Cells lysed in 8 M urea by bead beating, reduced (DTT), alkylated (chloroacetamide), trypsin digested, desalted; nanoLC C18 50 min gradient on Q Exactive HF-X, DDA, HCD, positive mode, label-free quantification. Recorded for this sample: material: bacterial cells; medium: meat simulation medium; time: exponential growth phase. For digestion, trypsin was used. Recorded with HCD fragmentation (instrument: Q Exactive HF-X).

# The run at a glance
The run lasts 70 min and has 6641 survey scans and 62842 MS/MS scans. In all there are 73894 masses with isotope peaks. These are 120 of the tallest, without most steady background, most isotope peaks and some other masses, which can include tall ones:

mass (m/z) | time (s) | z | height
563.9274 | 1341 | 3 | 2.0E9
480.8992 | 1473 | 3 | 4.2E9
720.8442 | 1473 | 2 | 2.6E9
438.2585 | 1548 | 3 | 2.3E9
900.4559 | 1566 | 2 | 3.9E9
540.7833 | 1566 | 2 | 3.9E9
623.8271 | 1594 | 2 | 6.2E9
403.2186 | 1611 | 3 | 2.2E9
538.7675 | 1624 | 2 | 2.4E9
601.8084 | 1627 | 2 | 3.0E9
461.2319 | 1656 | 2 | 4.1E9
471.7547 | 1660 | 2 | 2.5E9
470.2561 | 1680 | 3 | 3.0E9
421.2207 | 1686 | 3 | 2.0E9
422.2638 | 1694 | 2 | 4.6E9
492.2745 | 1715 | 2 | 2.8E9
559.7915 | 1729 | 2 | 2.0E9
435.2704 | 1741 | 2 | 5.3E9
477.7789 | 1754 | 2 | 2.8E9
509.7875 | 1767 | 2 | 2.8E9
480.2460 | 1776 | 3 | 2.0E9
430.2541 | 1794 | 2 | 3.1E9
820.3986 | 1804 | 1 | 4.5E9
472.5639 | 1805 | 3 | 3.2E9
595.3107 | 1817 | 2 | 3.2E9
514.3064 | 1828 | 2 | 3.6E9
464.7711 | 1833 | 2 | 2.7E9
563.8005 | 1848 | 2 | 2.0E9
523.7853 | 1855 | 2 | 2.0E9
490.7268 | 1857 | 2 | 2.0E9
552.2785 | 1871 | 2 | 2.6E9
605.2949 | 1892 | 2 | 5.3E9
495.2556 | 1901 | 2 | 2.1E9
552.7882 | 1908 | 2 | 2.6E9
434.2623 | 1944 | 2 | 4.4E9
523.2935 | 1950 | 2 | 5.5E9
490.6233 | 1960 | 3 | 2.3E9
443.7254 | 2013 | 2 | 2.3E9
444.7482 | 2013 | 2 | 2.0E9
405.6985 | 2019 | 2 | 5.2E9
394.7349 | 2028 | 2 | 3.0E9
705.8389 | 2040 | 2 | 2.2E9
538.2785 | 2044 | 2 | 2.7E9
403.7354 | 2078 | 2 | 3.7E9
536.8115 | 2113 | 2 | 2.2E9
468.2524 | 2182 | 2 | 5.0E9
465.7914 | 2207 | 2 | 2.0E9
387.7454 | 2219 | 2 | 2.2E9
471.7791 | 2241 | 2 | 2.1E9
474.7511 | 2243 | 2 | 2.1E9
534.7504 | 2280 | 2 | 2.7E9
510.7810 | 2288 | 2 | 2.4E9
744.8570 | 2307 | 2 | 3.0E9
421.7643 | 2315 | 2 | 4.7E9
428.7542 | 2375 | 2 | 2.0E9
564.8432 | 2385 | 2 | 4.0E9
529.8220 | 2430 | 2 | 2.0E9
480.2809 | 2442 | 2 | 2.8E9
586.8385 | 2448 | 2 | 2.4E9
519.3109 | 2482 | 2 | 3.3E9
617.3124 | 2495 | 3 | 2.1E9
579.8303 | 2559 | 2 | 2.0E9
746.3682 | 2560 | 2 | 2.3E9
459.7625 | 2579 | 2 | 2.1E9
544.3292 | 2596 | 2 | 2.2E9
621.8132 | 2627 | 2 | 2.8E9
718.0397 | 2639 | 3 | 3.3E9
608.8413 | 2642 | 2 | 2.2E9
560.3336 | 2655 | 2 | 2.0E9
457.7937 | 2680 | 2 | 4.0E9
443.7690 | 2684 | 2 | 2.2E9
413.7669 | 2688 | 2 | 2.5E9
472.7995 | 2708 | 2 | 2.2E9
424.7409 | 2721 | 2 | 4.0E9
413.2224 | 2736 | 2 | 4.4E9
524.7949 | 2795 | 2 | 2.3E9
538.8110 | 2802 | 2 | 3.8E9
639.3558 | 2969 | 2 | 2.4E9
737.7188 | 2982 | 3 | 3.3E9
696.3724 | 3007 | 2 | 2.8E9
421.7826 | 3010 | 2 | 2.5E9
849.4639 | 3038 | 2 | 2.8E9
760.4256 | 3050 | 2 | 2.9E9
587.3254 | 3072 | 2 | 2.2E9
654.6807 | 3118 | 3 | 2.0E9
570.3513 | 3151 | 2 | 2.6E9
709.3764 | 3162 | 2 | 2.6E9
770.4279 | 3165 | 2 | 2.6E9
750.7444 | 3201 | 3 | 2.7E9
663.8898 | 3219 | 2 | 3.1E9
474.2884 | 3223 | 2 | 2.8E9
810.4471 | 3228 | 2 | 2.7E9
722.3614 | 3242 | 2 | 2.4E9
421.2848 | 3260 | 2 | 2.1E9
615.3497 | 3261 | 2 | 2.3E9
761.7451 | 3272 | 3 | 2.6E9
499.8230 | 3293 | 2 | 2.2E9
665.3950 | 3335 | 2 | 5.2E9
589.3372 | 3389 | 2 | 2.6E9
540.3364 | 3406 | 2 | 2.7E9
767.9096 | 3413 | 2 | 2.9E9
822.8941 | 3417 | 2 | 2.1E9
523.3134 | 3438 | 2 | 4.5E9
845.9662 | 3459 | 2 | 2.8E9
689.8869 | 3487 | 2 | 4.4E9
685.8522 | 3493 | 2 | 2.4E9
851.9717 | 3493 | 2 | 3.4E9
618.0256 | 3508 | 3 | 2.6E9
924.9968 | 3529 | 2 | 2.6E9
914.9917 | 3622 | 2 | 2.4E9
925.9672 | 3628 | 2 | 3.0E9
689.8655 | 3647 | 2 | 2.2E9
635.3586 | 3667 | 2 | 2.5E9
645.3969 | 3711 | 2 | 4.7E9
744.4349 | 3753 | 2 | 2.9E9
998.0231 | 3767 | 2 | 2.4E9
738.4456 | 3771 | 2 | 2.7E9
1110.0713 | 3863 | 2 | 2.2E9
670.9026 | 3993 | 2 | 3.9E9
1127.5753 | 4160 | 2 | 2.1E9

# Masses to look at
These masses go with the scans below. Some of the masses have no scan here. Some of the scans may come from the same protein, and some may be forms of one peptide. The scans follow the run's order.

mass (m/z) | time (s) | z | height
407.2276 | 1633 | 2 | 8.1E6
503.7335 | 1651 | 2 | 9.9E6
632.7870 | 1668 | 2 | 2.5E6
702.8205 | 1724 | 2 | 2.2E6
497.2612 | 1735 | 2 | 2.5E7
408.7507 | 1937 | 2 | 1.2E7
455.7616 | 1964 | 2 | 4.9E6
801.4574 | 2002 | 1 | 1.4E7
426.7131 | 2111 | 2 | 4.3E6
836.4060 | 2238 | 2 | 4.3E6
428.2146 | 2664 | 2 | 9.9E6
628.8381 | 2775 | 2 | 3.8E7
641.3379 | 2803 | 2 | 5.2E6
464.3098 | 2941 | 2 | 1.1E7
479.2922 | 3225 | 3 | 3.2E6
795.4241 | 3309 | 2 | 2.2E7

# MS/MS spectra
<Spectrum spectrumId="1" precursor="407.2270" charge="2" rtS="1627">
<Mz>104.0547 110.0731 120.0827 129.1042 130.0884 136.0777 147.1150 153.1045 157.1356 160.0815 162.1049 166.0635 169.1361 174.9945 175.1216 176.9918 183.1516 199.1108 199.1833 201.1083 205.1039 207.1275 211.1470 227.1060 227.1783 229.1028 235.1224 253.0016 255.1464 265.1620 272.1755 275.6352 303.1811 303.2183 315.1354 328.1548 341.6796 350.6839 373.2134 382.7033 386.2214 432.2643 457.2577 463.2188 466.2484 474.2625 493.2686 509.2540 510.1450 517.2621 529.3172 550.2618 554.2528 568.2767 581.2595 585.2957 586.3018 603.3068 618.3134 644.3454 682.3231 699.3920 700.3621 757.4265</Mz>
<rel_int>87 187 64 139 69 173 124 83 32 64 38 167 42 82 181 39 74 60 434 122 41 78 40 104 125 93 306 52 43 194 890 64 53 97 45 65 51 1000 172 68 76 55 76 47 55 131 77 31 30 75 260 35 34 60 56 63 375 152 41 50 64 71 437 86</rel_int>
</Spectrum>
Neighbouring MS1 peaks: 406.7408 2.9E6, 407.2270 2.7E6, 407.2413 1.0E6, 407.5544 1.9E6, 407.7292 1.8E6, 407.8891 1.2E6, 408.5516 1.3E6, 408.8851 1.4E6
Matched peaks:
| m/z | ion |
|---|---|
| 147.12 | y1 +K |
| 373.21 | y3 +PE |
| 474.26 | y4 +T |
| 603.31 | y5 +E |
| 700.36 | y6 +P |
| 350.68 | y6^2 |
| 211.15 | b2 +LP |
| 129.10 | y1-18 |
| 130.09 | y1-17 |
| 585.30 | y5-18 |
| 341.68 | y6-18^2 |
| 183.15 | a2 |
| 328.15 | PET internal |
| 554.25 | PETPE internal |
First choice: LPETPEK [0.98]
Source protein: Polyprenyl synthetase family protein (RAK27_12680, A0AAW9K442)

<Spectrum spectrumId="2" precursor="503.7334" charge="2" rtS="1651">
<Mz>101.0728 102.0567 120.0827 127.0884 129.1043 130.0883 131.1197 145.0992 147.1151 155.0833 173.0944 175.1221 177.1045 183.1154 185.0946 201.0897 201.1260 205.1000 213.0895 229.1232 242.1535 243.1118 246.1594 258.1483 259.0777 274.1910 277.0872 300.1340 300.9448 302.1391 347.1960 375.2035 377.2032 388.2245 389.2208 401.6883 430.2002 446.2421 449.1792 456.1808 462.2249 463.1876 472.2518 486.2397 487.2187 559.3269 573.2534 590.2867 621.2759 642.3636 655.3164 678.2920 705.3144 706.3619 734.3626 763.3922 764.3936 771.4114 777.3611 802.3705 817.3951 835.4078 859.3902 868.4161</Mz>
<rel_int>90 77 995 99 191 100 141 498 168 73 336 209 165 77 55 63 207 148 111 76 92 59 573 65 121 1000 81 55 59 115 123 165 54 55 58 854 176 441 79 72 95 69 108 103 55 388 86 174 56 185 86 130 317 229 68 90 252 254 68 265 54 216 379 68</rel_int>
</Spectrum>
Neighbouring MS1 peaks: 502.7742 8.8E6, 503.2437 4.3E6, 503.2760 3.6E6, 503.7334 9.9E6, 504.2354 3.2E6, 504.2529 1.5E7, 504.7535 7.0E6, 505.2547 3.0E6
Matched peaks:
| m/z | ion |
|---|---|
| 147.12 | y1 +K |
| 347.20 | y3 +AE |
| 462.22 | y4 +D |
| 590.29 | y5 +Q |
| 705.31 | y6 +N[+0.9840] |
| 802.37 | y7 +P |
| 401.69 | y7^2 |
| 859.39 | y8 +G |
| 430.20 | y8^2 |
| 205.10 | b2 +FG |
| 129.10 | y1-18 |
| 130.09 | y1-17 |
| 258.15 | y2-18 |
| 177.10 | a2 |
| 456.18 | PN[+0.9840]QD internal |
| 101.07 | imm. Q |
| 102.06 | imm. E |
| 120.08 | imm. F |
First choice: FGPN[+0.9840]QDAEK [0.99]
Source protein: Polyprenyl synthetase family protein (RAK27_12680, A0AAW9K442)

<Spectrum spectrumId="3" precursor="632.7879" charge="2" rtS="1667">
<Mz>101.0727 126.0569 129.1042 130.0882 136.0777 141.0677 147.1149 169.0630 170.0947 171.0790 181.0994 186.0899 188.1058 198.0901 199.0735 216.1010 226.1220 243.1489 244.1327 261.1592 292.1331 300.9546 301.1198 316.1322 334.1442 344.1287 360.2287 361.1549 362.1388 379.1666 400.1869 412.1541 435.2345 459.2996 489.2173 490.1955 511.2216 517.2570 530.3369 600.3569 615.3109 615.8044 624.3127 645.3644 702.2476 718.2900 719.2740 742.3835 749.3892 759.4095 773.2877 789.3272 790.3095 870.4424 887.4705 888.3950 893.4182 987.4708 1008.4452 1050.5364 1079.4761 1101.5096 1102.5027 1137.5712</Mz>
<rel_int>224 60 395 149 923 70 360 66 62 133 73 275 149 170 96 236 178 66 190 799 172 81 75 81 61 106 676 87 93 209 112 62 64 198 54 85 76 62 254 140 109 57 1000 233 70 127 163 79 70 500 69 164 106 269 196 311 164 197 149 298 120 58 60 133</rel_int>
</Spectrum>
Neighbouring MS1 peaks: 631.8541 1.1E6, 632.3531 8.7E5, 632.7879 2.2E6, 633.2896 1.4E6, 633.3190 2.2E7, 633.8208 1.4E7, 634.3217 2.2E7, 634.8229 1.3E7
Matched peaks:
| m/z | ion |
|---|---|
| 147.11 | y1 +K |
| 893.42 | y8 |
| 1008.45 | y9 +D |
| 1079.48 | y10 +A |
| 186.09 | b2 +AN |
| 129.10 | y1-18 |
| 130.09 | y1-17 |
| 169.06 | b2-17 |
| 412.15 | b5-17 |
| 101.07 | imm. Q |
First choice: ANADGSQMDEVK [0.90]
Source protein: LTA synthase family protein (RAK27_07395, A0AAW9K457)

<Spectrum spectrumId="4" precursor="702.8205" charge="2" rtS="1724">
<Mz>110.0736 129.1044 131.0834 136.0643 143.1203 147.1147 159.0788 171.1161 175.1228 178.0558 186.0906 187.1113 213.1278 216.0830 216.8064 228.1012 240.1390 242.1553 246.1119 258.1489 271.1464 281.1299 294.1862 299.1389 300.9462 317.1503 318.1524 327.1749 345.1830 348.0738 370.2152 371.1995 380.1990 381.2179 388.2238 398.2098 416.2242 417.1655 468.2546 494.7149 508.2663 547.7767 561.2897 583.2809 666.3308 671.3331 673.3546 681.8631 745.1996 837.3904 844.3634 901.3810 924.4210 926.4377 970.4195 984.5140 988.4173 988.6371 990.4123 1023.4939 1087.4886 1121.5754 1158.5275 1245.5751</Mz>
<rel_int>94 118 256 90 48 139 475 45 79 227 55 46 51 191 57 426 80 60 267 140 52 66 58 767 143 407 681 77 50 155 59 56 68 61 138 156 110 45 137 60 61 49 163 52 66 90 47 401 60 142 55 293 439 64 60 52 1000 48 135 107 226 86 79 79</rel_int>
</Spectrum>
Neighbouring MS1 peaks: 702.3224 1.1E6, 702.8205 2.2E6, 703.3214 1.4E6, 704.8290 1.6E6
Matched peaks:
| m/z | ion |
|---|---|
| 147.11 | y1 +K |
| 294.19 | y2 +F |
| 381.22 | y3 +S |
| 468.25 | y4 +S |
| 583.28 | y5 +D |
| 844.36 | y7 +NM[+15.9949] |
| 901.38 | y8 +G |
| 988.42 | y9 +S |
| 494.71 | y9^2 |
| 1087.49 | y10 +V |
| 1158.53 | y11 +A |
| 159.08 | b2 +SA |
| 246.11 | b3 +S |
| 317.15 | b4 +A |
| 416.22 | b5 +V |
| 129.10 | y1-18 |
| 837.39 | y8-64 |
| 924.42 | y9-64 |
| 1023.49 | y10-64 |
| 228.10 | b3-18 |
| 299.14 | b4-18 |
| 398.21 | b5-18 |
| 131.08 | a2 |
| 388.22 | a5 |
| 143.12 | AV-28 internal |
| 171.12 | AV internal |
| 187.11 | VS internal |
| 240.14 | SAV-18 internal |
| 258.15 | SAV internal |
| 345.18 | SAVS internal |
First choice: SASAVSGNM[+15.9949]DSSFK as its M+1 isotope [0.99]
Source protein: LTA synthase family protein (RAK27_07395, A0AAW9K457)

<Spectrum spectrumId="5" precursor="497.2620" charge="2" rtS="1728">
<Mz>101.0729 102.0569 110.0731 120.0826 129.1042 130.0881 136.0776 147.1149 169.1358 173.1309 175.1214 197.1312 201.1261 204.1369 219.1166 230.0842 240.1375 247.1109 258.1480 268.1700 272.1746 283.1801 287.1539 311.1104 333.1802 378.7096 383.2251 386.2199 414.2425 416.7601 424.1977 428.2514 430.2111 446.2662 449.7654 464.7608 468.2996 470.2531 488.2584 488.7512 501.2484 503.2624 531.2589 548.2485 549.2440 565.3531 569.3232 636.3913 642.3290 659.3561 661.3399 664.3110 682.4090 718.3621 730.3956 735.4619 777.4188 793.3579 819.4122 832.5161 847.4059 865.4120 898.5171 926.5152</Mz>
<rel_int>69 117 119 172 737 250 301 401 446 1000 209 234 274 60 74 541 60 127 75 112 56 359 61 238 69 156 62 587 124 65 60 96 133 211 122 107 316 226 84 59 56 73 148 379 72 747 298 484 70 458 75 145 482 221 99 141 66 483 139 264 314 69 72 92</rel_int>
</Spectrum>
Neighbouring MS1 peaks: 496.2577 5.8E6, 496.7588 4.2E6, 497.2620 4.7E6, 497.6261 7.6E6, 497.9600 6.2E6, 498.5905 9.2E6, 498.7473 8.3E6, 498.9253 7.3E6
Matched peaks:
| m/z | ion |
|---|---|
| 147.11 | y1 +K |
| 333.18 | y3 +GE |
| 446.27 | y4 +L |
| 548.25 | b4 |
| 661.34 | b5 +L |
| 718.36 | b6 +G |
| 847.41 | b7 +E |
| 129.10 | y1-18 |
| 130.09 | y1-17 |
| 258.15 | y2-18 |
| 428.25 | y4-18 |
| 287.15 | b2-17 |
| 819.41 | a7 |
| 488.26 | precursor-18^2 |
| 488.75 | precursor-17^2 |
| 102.06 | imm. E |
| 120.08 | imm. F |
First choice: FREDLGEK [0.99]
Source protein: Transcriptional regulator MraZ (mraZ, A0AAW9JTF8)
Apparently also in the isolation window: RSGETKPVAPPVPR, 3+, precursor 497.63. Ions: y1 175.12, y2 272.17, b4 430.21, y4 468.30, b5 531.26, y5 565.35, y6 636.39, b6 659.36, y7 735.46, y8 832.52, b9 926.52

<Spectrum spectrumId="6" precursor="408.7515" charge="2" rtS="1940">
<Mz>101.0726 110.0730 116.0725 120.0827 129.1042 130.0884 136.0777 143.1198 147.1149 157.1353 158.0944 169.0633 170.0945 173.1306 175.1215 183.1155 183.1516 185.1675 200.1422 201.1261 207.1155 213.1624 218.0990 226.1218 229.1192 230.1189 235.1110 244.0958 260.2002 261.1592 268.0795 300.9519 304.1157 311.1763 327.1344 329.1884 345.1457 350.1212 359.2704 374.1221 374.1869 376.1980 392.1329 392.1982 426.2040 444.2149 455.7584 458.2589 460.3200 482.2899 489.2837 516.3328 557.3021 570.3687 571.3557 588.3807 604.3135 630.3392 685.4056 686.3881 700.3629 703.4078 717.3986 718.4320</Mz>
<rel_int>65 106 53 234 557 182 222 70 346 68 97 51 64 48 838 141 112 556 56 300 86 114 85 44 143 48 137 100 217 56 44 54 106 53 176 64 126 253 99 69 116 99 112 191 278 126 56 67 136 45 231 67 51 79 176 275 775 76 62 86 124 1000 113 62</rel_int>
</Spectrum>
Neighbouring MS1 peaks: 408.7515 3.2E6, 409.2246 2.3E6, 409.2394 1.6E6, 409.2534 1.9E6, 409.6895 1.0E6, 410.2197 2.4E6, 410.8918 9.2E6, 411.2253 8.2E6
Matched peaks:
| m/z | ion |
|---|---|
| 147.11 | y1 +K |
| 260.20 | y2 +I |
| 359.27 | y3 +V |
| 460.32 | y4 +T |
| 588.38 | y5 +Q |
| 703.41 | y6 +D |
| 229.12 | b2 +ID |
| 557.30 | b5 +QTV |
| 129.10 | y1-18 |
| 130.09 | y1-17 |
| 570.37 | y5-18 |
| 571.36 | y5-17 |
| 686.39 | y6-17 |
| 201.13 | a2 |
| 329.19 | a3 |
| 327.13 | DQT-18 internal |
| 345.15 | DQT internal |
| 444.21 | DQTV internal |
| 101.07 | imm. Q |
First choice: IDQTVIK [0.99]
Source protein: LTA synthase family protein (RAK27_07395, A0AAW9K457)

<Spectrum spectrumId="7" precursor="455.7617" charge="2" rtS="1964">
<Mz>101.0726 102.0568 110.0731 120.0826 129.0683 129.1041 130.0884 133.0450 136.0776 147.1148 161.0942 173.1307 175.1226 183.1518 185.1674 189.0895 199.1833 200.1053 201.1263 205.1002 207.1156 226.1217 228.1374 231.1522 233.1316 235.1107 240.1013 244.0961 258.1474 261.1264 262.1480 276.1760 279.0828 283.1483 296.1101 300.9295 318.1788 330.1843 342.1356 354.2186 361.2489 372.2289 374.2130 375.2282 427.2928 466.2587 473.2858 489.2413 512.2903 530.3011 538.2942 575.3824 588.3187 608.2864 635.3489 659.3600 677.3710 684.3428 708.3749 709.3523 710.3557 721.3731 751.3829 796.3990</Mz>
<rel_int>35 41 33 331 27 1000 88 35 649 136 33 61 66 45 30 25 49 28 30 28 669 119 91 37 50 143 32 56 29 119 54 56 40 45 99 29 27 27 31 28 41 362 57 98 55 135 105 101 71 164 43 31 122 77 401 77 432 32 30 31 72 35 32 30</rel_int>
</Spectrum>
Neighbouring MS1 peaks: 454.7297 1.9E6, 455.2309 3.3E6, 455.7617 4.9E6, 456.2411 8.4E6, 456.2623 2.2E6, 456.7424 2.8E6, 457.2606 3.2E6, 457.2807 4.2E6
Matched peaks:
| m/z | ion |
|---|---|
| 147.11 | y1 +K |
| 375.23 | y3 +LD |
| 538.29 | y4 +Y |
| 635.35 | y5 +P |
| 318.18 | y5^2 |
| 276.18 | b2 +FK |
| 129.10 | y1-18 |
| 130.09 | y1-17 |
| 374.21 | PYL internal |
| 489.24 | PYLD internal |
| 120.08 | imm. F |
| 136.08 | imm. Y |
First choice: FKPYLDK [0.30]
Source protein: Polyprenyl synthetase family protein (RAK27_12680, A0AAW9K442), if the peptide is right

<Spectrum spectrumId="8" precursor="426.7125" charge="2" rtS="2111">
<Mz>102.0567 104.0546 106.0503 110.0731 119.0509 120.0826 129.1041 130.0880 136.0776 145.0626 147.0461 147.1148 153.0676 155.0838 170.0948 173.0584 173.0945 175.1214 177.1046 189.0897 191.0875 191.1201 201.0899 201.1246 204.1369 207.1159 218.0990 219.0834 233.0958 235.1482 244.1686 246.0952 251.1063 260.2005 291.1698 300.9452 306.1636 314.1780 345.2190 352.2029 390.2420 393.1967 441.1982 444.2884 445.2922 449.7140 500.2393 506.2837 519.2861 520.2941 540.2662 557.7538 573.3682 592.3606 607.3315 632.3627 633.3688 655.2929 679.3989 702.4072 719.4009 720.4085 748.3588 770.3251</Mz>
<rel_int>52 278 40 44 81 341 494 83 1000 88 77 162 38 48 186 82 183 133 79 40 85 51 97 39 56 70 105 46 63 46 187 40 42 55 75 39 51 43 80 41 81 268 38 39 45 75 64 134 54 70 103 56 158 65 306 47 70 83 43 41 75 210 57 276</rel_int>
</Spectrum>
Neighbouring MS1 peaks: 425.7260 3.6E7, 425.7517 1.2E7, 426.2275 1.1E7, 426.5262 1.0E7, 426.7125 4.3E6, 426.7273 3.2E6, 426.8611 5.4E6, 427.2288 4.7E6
Matched peaks:
| m/z | ion |
|---|---|
| 175.12 | y1 +R |
| 393.20 | y3 +MS |
| 506.28 | y4 +I |
| 607.33 | y5 +T |
| 246.10 | b2 +NM |
| 218.10 | a2 |
| 104.05 | imm. M |
First choice: NMTIMSR [0.55]
Source protein: LTA synthase family protein (RAK27_07395, A0AAW9K457), if the peptide is right

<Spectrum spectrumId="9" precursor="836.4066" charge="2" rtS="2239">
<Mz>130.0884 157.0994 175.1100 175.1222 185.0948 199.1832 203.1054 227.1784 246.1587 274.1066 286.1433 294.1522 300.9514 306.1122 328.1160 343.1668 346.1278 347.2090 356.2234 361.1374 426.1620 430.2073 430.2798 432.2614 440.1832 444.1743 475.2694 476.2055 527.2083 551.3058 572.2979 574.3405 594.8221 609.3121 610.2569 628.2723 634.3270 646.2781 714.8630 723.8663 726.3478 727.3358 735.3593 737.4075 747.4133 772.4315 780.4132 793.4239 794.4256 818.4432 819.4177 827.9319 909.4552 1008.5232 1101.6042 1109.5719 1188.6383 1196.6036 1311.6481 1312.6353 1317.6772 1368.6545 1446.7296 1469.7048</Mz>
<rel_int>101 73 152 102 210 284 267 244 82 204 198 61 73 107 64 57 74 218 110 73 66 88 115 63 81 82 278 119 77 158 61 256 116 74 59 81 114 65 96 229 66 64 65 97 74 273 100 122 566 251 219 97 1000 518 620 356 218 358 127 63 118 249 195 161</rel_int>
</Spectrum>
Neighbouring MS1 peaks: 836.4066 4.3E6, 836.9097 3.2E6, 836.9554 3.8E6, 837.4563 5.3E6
Matched peaks:
| m/z | ion |
|---|---|
| 175.12 | y1 +R |
| 246.16 | y2 +A |
| 347.21 | y3 +T |
| 475.27 | y4 +Q |
| 574.34 | y5 +V |
| 737.41 | y6 +Y |
| 794.43 | y7 +G |
| 909.46 | y8 +D |
| 1008.52 | y9 +V |
| 1109.57 | y10 +T |
| 1196.60 | y11 +S |
| 1311.65 | y12 +D |
| 1368.65 | y13 +G |
| 1469.70 | y14 +T |
| 735.36 | y14^2 |
| 203.11 | b2 +TT |
| 476.21 | b5 +TGD |
| 726.35 | y14-18^2 |
| 185.09 | b2-18 |
| 286.14 | b3-18 |
| 343.17 | b4-18 |
| 646.28 | b7-18 |
| 175.11 | a2 |
| 274.11 | TGD internal |
| 361.14 | TGDS internal |
First choice: TTTGDSTVDGYVQTAR [0.99]
Source protein: LTA synthase family protein (RAK27_07395, A0AAW9K457)

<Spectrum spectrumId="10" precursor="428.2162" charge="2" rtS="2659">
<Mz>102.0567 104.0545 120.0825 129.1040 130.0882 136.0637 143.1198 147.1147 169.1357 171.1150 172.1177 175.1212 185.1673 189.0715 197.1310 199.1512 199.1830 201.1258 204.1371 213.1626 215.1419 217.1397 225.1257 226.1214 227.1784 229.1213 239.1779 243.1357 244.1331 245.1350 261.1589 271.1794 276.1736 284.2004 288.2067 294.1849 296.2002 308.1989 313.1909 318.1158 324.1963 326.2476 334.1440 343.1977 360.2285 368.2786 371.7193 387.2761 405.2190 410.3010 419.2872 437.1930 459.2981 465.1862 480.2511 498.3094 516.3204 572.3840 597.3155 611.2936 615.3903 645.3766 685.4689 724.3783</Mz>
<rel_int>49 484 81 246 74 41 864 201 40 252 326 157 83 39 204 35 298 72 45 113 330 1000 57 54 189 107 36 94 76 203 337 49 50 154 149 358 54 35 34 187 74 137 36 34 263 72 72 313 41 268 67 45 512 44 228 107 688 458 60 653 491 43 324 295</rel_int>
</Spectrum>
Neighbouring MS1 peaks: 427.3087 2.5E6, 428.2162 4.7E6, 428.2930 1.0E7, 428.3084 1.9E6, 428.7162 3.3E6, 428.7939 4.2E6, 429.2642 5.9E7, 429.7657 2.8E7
Matched peaks:
| m/z | ion |
|---|---|
| 147.11 | y1 +K |
| 294.18 | y2 +F |
| 480.25 | y4 +GE |
| 611.29 | y5 +M |
| 724.38 | y6 +L |
| 245.14 | b2 +ML |
| 129.10 | y1-18 |
| 130.09 | y1-17 |
| 276.17 | y2-18 |
| 405.22 | y3-18 |
| 217.14 | a2 |
| 318.12 | MGE internal |
| 334.14 | GEF internal |
| 465.19 | MGEF internal |
| 102.06 | imm. E |
| 104.05 | imm. M |
| 120.08 | imm. F |
First choice: MLMGEFK [0.99]
Source protein: Transcriptional regulator MraZ (mraZ, A0AAW9JTF8)

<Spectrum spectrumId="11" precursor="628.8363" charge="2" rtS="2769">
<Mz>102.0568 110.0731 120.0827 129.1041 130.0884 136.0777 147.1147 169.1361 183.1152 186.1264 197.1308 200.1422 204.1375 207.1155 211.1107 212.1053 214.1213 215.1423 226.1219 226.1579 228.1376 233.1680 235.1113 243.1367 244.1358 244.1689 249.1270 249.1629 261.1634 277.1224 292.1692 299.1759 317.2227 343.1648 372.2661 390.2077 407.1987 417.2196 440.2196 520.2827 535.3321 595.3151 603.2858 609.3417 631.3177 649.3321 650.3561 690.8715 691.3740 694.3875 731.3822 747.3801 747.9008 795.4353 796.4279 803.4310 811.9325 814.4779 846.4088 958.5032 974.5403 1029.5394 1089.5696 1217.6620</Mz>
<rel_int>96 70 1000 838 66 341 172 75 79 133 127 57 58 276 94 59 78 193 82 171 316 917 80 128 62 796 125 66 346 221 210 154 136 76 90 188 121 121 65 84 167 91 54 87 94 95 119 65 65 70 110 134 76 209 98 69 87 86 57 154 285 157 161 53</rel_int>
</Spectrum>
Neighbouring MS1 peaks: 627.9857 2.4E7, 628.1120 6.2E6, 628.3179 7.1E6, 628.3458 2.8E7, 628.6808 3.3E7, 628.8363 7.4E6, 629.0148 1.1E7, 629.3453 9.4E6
Matched peaks:
| m/z | ion |
|---|---|
| 147.11 | y1 +K |
| 317.22 | y3 +GI |
| 595.32 | y5 +YD |
| 694.39 | y6 +V |
| 795.44 | y7 +T |
| 958.50 | y8 +Y |
| 1029.54 | y9 +A |
| 228.14 | b2 +LN |
| 299.18 | b3 +A |
| 129.10 | y1-18 |
| 130.09 | y1-17 |
| 211.11 | b2-17 |
| 200.14 | a2 |
| 136.08 | imm. Y |
First choice: LNAYTVYDGIK [0.98]
Source protein: LTA synthase family protein (RAK27_07395, A0AAW9K457)

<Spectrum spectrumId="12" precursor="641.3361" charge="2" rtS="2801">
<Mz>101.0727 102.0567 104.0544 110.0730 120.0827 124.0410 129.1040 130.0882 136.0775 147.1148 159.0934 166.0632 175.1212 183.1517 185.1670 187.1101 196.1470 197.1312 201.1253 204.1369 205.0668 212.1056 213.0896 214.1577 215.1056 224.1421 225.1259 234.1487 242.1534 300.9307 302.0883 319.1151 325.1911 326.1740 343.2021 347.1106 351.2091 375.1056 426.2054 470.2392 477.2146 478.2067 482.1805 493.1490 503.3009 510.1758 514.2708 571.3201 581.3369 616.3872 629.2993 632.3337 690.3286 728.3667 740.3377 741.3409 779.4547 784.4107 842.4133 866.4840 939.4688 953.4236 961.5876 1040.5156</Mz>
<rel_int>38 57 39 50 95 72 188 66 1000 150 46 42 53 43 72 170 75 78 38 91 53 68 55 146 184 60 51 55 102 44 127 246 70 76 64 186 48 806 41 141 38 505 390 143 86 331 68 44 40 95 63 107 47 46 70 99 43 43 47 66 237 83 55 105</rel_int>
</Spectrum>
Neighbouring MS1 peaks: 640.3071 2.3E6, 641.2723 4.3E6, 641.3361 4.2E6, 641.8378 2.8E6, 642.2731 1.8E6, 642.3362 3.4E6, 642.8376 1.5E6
Matched peaks:
| m/z | ion |
|---|---|
| 147.11 | y1 +K |
| 204.14 | y2 +G |
| 351.21 | y3 +F |
| 514.27 | y4 +Y |
| 629.30 | y5 +D |
| 728.37 | y6 +V |
| 842.41 | y7 +N |
| 939.47 | y8 +P |
| 470.24 | y8^2 |
| 1040.52 | y9 +T |
| 242.15 | b2 +QL |
| 343.20 | b3 +T |
| 129.10 | y1-18 |
| 130.09 | y1-17 |
| 187.11 | y2-17 |
| 224.14 | b2-18 |
| 225.13 | b2-17 |
| 325.19 | b3-18 |
| 326.17 | b3-17 |
| 101.07 | a1 |
| 214.16 | a2 |
| 632.33 | precursor-18^2 |
| 426.21 | PNVD internal |
| 120.08 | imm. F |
| 136.08 | imm. Y |
First choice: QLTPNVDYFGK [0.99]
Source protein: LTA synthase family protein (RAK27_07395, A0AAW9K457)

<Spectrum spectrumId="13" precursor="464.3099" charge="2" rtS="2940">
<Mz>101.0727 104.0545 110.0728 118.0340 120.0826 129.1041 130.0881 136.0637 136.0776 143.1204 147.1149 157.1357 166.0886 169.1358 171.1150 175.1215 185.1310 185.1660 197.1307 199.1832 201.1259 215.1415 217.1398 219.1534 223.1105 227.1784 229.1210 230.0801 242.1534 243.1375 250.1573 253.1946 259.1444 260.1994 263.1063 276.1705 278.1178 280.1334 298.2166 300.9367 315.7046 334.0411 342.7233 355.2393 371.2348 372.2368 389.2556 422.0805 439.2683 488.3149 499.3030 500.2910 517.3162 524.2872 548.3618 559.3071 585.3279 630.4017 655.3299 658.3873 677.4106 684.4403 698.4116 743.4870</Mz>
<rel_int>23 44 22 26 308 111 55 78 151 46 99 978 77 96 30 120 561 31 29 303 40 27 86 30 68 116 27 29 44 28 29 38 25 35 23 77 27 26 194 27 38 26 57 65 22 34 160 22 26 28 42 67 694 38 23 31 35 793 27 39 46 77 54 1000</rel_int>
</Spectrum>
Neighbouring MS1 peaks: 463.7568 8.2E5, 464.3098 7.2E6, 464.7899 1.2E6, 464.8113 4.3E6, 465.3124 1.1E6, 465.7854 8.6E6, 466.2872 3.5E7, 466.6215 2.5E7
Matched peaks:
| m/z | ion |
|---|---|
| 175.12 | y1 +R |
| 276.17 | y2 +T |
| 389.26 | y3 +L |
| 517.32 | y4 +Q |
| 630.40 | y5 +I |
| 315.70 | y5^2 |
| 743.49 | y6 +I |
| 185.13 | b2 +AI |
| 298.22 | b3 +I |
| 259.14 | y2-17 |
| 499.30 | y4-18 |
| 500.29 | y4-17 |
| 250.16 | y4-18^2 |
| 157.14 | a2 |
| 197.13 | LT-18 internal |
| 199.18 | II-28 internal |
| 215.14 | LT internal |
| 227.18 | II internal |
| 242.15 | IQ internal |
| 355.24 | IIQ internal |
| 101.07 | imm. Q |
First choice: AIIIQLTR [0.99]
Source protein: Polyprenyl synthetase family protein (RAK27_12680, A0AAW9K442)

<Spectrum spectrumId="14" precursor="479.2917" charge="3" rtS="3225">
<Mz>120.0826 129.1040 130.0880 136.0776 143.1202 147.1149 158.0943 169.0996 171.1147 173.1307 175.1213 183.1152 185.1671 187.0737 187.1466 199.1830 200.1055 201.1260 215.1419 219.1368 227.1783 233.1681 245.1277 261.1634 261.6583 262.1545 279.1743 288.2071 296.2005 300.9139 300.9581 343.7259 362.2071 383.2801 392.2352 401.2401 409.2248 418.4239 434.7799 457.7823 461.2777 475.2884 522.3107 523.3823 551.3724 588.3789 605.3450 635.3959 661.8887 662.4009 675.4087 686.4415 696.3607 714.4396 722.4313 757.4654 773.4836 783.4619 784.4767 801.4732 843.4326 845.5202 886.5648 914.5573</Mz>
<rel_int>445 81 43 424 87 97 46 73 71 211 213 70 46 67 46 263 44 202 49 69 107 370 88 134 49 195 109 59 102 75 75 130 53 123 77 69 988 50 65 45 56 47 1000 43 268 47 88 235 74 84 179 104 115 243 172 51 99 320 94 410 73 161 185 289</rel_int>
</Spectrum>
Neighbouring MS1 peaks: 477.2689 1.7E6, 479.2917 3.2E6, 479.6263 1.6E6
Matched peaks:
| m/z | ion |
|---|---|
| 175.12 | y1 +R |
| 262.15 | y2 +S |
| 409.22 | y3 +F |
| 522.31 | y4 +L |
| 261.66 | y4^2 |
| 635.40 | y5 +L |
| 722.43 | y6 +S |
| 605.35 | y10^2 |
| 661.89 | y11^2 +L |
| 227.18 | b2 +LL |
| 383.28 | b3 +R |
| 551.37 | b5 +PA |
| 714.44 | b6 +Y |
| 801.47 | b7 +S |
| 401.24 | b7^2 |
| 914.56 | b8 +L |
| 457.78 | b8^2 |
| 158.09 | y1-17 |
| 245.13 | y2-17 |
| 783.46 | b7-18 |
| 392.24 | b7-18^2 |
| 199.18 | a2 |
| 523.38 | a5 |
| 686.44 | a6 |
| 886.56 | a8 |
| 169.10 | PA internal |
| 173.13 | SL-28 internal |
| 183.12 | SL-18 internal |
| 201.13 | SL internal |
| 233.17 | LF-28 internal |
| 261.16 | LF internal |
| 120.08 | imm. F |
| 136.08 | imm. Y |
First choice: LLRPAYSLLFSR [0.99]
Source protein: Polyprenyl synthetase family protein (RAK27_12680, A0AAW9K442)

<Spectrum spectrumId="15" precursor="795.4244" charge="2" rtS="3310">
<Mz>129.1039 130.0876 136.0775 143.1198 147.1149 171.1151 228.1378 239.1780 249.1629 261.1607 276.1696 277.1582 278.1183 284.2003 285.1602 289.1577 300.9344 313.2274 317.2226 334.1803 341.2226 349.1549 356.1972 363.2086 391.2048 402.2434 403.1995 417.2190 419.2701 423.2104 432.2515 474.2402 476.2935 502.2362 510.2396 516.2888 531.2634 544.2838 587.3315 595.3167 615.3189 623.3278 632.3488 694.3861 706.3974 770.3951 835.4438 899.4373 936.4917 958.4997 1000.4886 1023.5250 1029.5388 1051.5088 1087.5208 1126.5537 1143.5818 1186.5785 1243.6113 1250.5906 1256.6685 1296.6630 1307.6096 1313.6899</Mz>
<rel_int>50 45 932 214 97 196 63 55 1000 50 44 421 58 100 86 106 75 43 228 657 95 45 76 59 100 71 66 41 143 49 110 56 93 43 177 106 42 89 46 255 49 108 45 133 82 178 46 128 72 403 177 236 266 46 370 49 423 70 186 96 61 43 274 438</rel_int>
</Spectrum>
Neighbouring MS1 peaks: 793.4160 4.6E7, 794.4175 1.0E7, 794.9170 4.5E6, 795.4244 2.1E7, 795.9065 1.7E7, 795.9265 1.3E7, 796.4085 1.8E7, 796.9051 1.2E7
Against scan 11, the neutral mass is about 333.18 Da heavier. The peaks in common include scan 11's y1, y3, y5, y6, y8 and y9. Moved by the same mass: that scan's b3 to 632.35 (b6 here).
Matched peaks:
| m/z | ion |
|---|---|
| 147.11 | y1 +K |
| 317.22 | y3 +GI |
| 432.25 | y4 +D |
| 595.32 | y5 +Y |
| 694.39 | y6 +V |
| 958.50 | y8 +YT |
| 1029.54 | y9 +A |
| 1143.58 | y10 +N |
| 1256.67 | y11 +L |
| 1313.69 | y12 +G |
| 277.16 | b2 +YL |
| 334.18 | b3 +G |
| 632.35 | b6 +LNA |
| 129.10 | y1-18 |
| 130.09 | y1-17 |
| 1126.55 | y10-17 |
| 1296.66 | y12-17 |
| 544.28 | b5-17 |
| 615.32 | b6-17 |
| 249.16 | a2 |
| 228.14 | LN internal |
| 285.16 | GLN internal |
| 349.15 | NAY internal |
| 356.20 | GLNA internal |
| 136.08 | imm. Y |
First choice: YLGLNAYTVYDGIK [0.99]
Source protein: LTA synthase family protein (RAK27_07395, A0AAW9K457)
Apparently also in the isolation window: GLIGYSTEFLSM[+15.9949]TR, 2+, precursor 795.91. Ions: b2 171.12, y2 276.17, b3 284.20, b4 341.22, y3 423.21, y4 510.24, y5 623.33, y6 770.40, y7 899.44, y8 1000.49, y9 1087.52, y10 1250.59, y11 1307.61

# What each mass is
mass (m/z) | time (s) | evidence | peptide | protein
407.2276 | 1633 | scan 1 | LPETPEK | Polyprenyl synthetase family protein (A0AAW9K442)
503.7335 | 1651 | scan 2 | FGPN[+0.9840]QDAEK | Polyprenyl synthetase family protein (A0AAW9K442)
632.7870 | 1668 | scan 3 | ANADGSQMDEVK | LTA synthase family protein (A0AAW9K457)
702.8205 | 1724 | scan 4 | SASAVSGNM[+15.9949]DSSFK as its M+1 isotope | LTA synthase family protein (A0AAW9K457)
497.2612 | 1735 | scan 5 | FREDLGEK | mraZ
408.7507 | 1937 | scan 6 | IDQTVIK | LTA synthase family protein (A0AAW9K457)
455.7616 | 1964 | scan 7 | FKPYLDK (only a guess) | Polyprenyl synthetase family protein (A0AAW9K442), if the peptide is right
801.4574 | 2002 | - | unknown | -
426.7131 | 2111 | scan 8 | NMTIMSR (uncertain) | LTA synthase family protein (A0AAW9K457), if the peptide is right
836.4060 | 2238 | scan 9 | TTTGDSTVDGYVQTAR | LTA synthase family protein (A0AAW9K457)
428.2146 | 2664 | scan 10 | MLMGEFK | mraZ
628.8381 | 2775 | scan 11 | LNAYTVYDGIK | LTA synthase family protein (A0AAW9K457)
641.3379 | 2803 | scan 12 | QLTPNVDYFGK | LTA synthase family protein (A0AAW9K457)
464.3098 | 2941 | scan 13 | AIIIQLTR | Polyprenyl synthetase family protein (A0AAW9K442)
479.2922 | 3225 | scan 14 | LLRPAYSLLFSR | Polyprenyl synthetase family protein (A0AAW9K442)
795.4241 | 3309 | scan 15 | YLGLNAYTVYDGIK | LTA synthase family protein (A0AAW9K457)

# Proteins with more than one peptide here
- Scans 1, 2, 13 and 14: 4 peptides of Polyprenyl synthetase family protein (RAK27_12680, A0AAW9K442). These scans cover residues 49-69 and 305-319 of its 326 residues. Scan 7 may belong here too.
- Scans 3, 4, 6, 9, 11, 12 and 15: 7 peptides of LTA synthase family protein (RAK27_07395, A0AAW9K457). These scans cover residues 113-126, 154-160, 202-215, 224-235, 242-252 and 439-454 of its 691 residues. Scan 8 may belong here too.
- Scans 5 and 10: 2 peptides of Transcriptional regulator MraZ (mraZ, A0AAW9JTF8). These scans cover residues 1-7 and 22-29 of its 143 residues.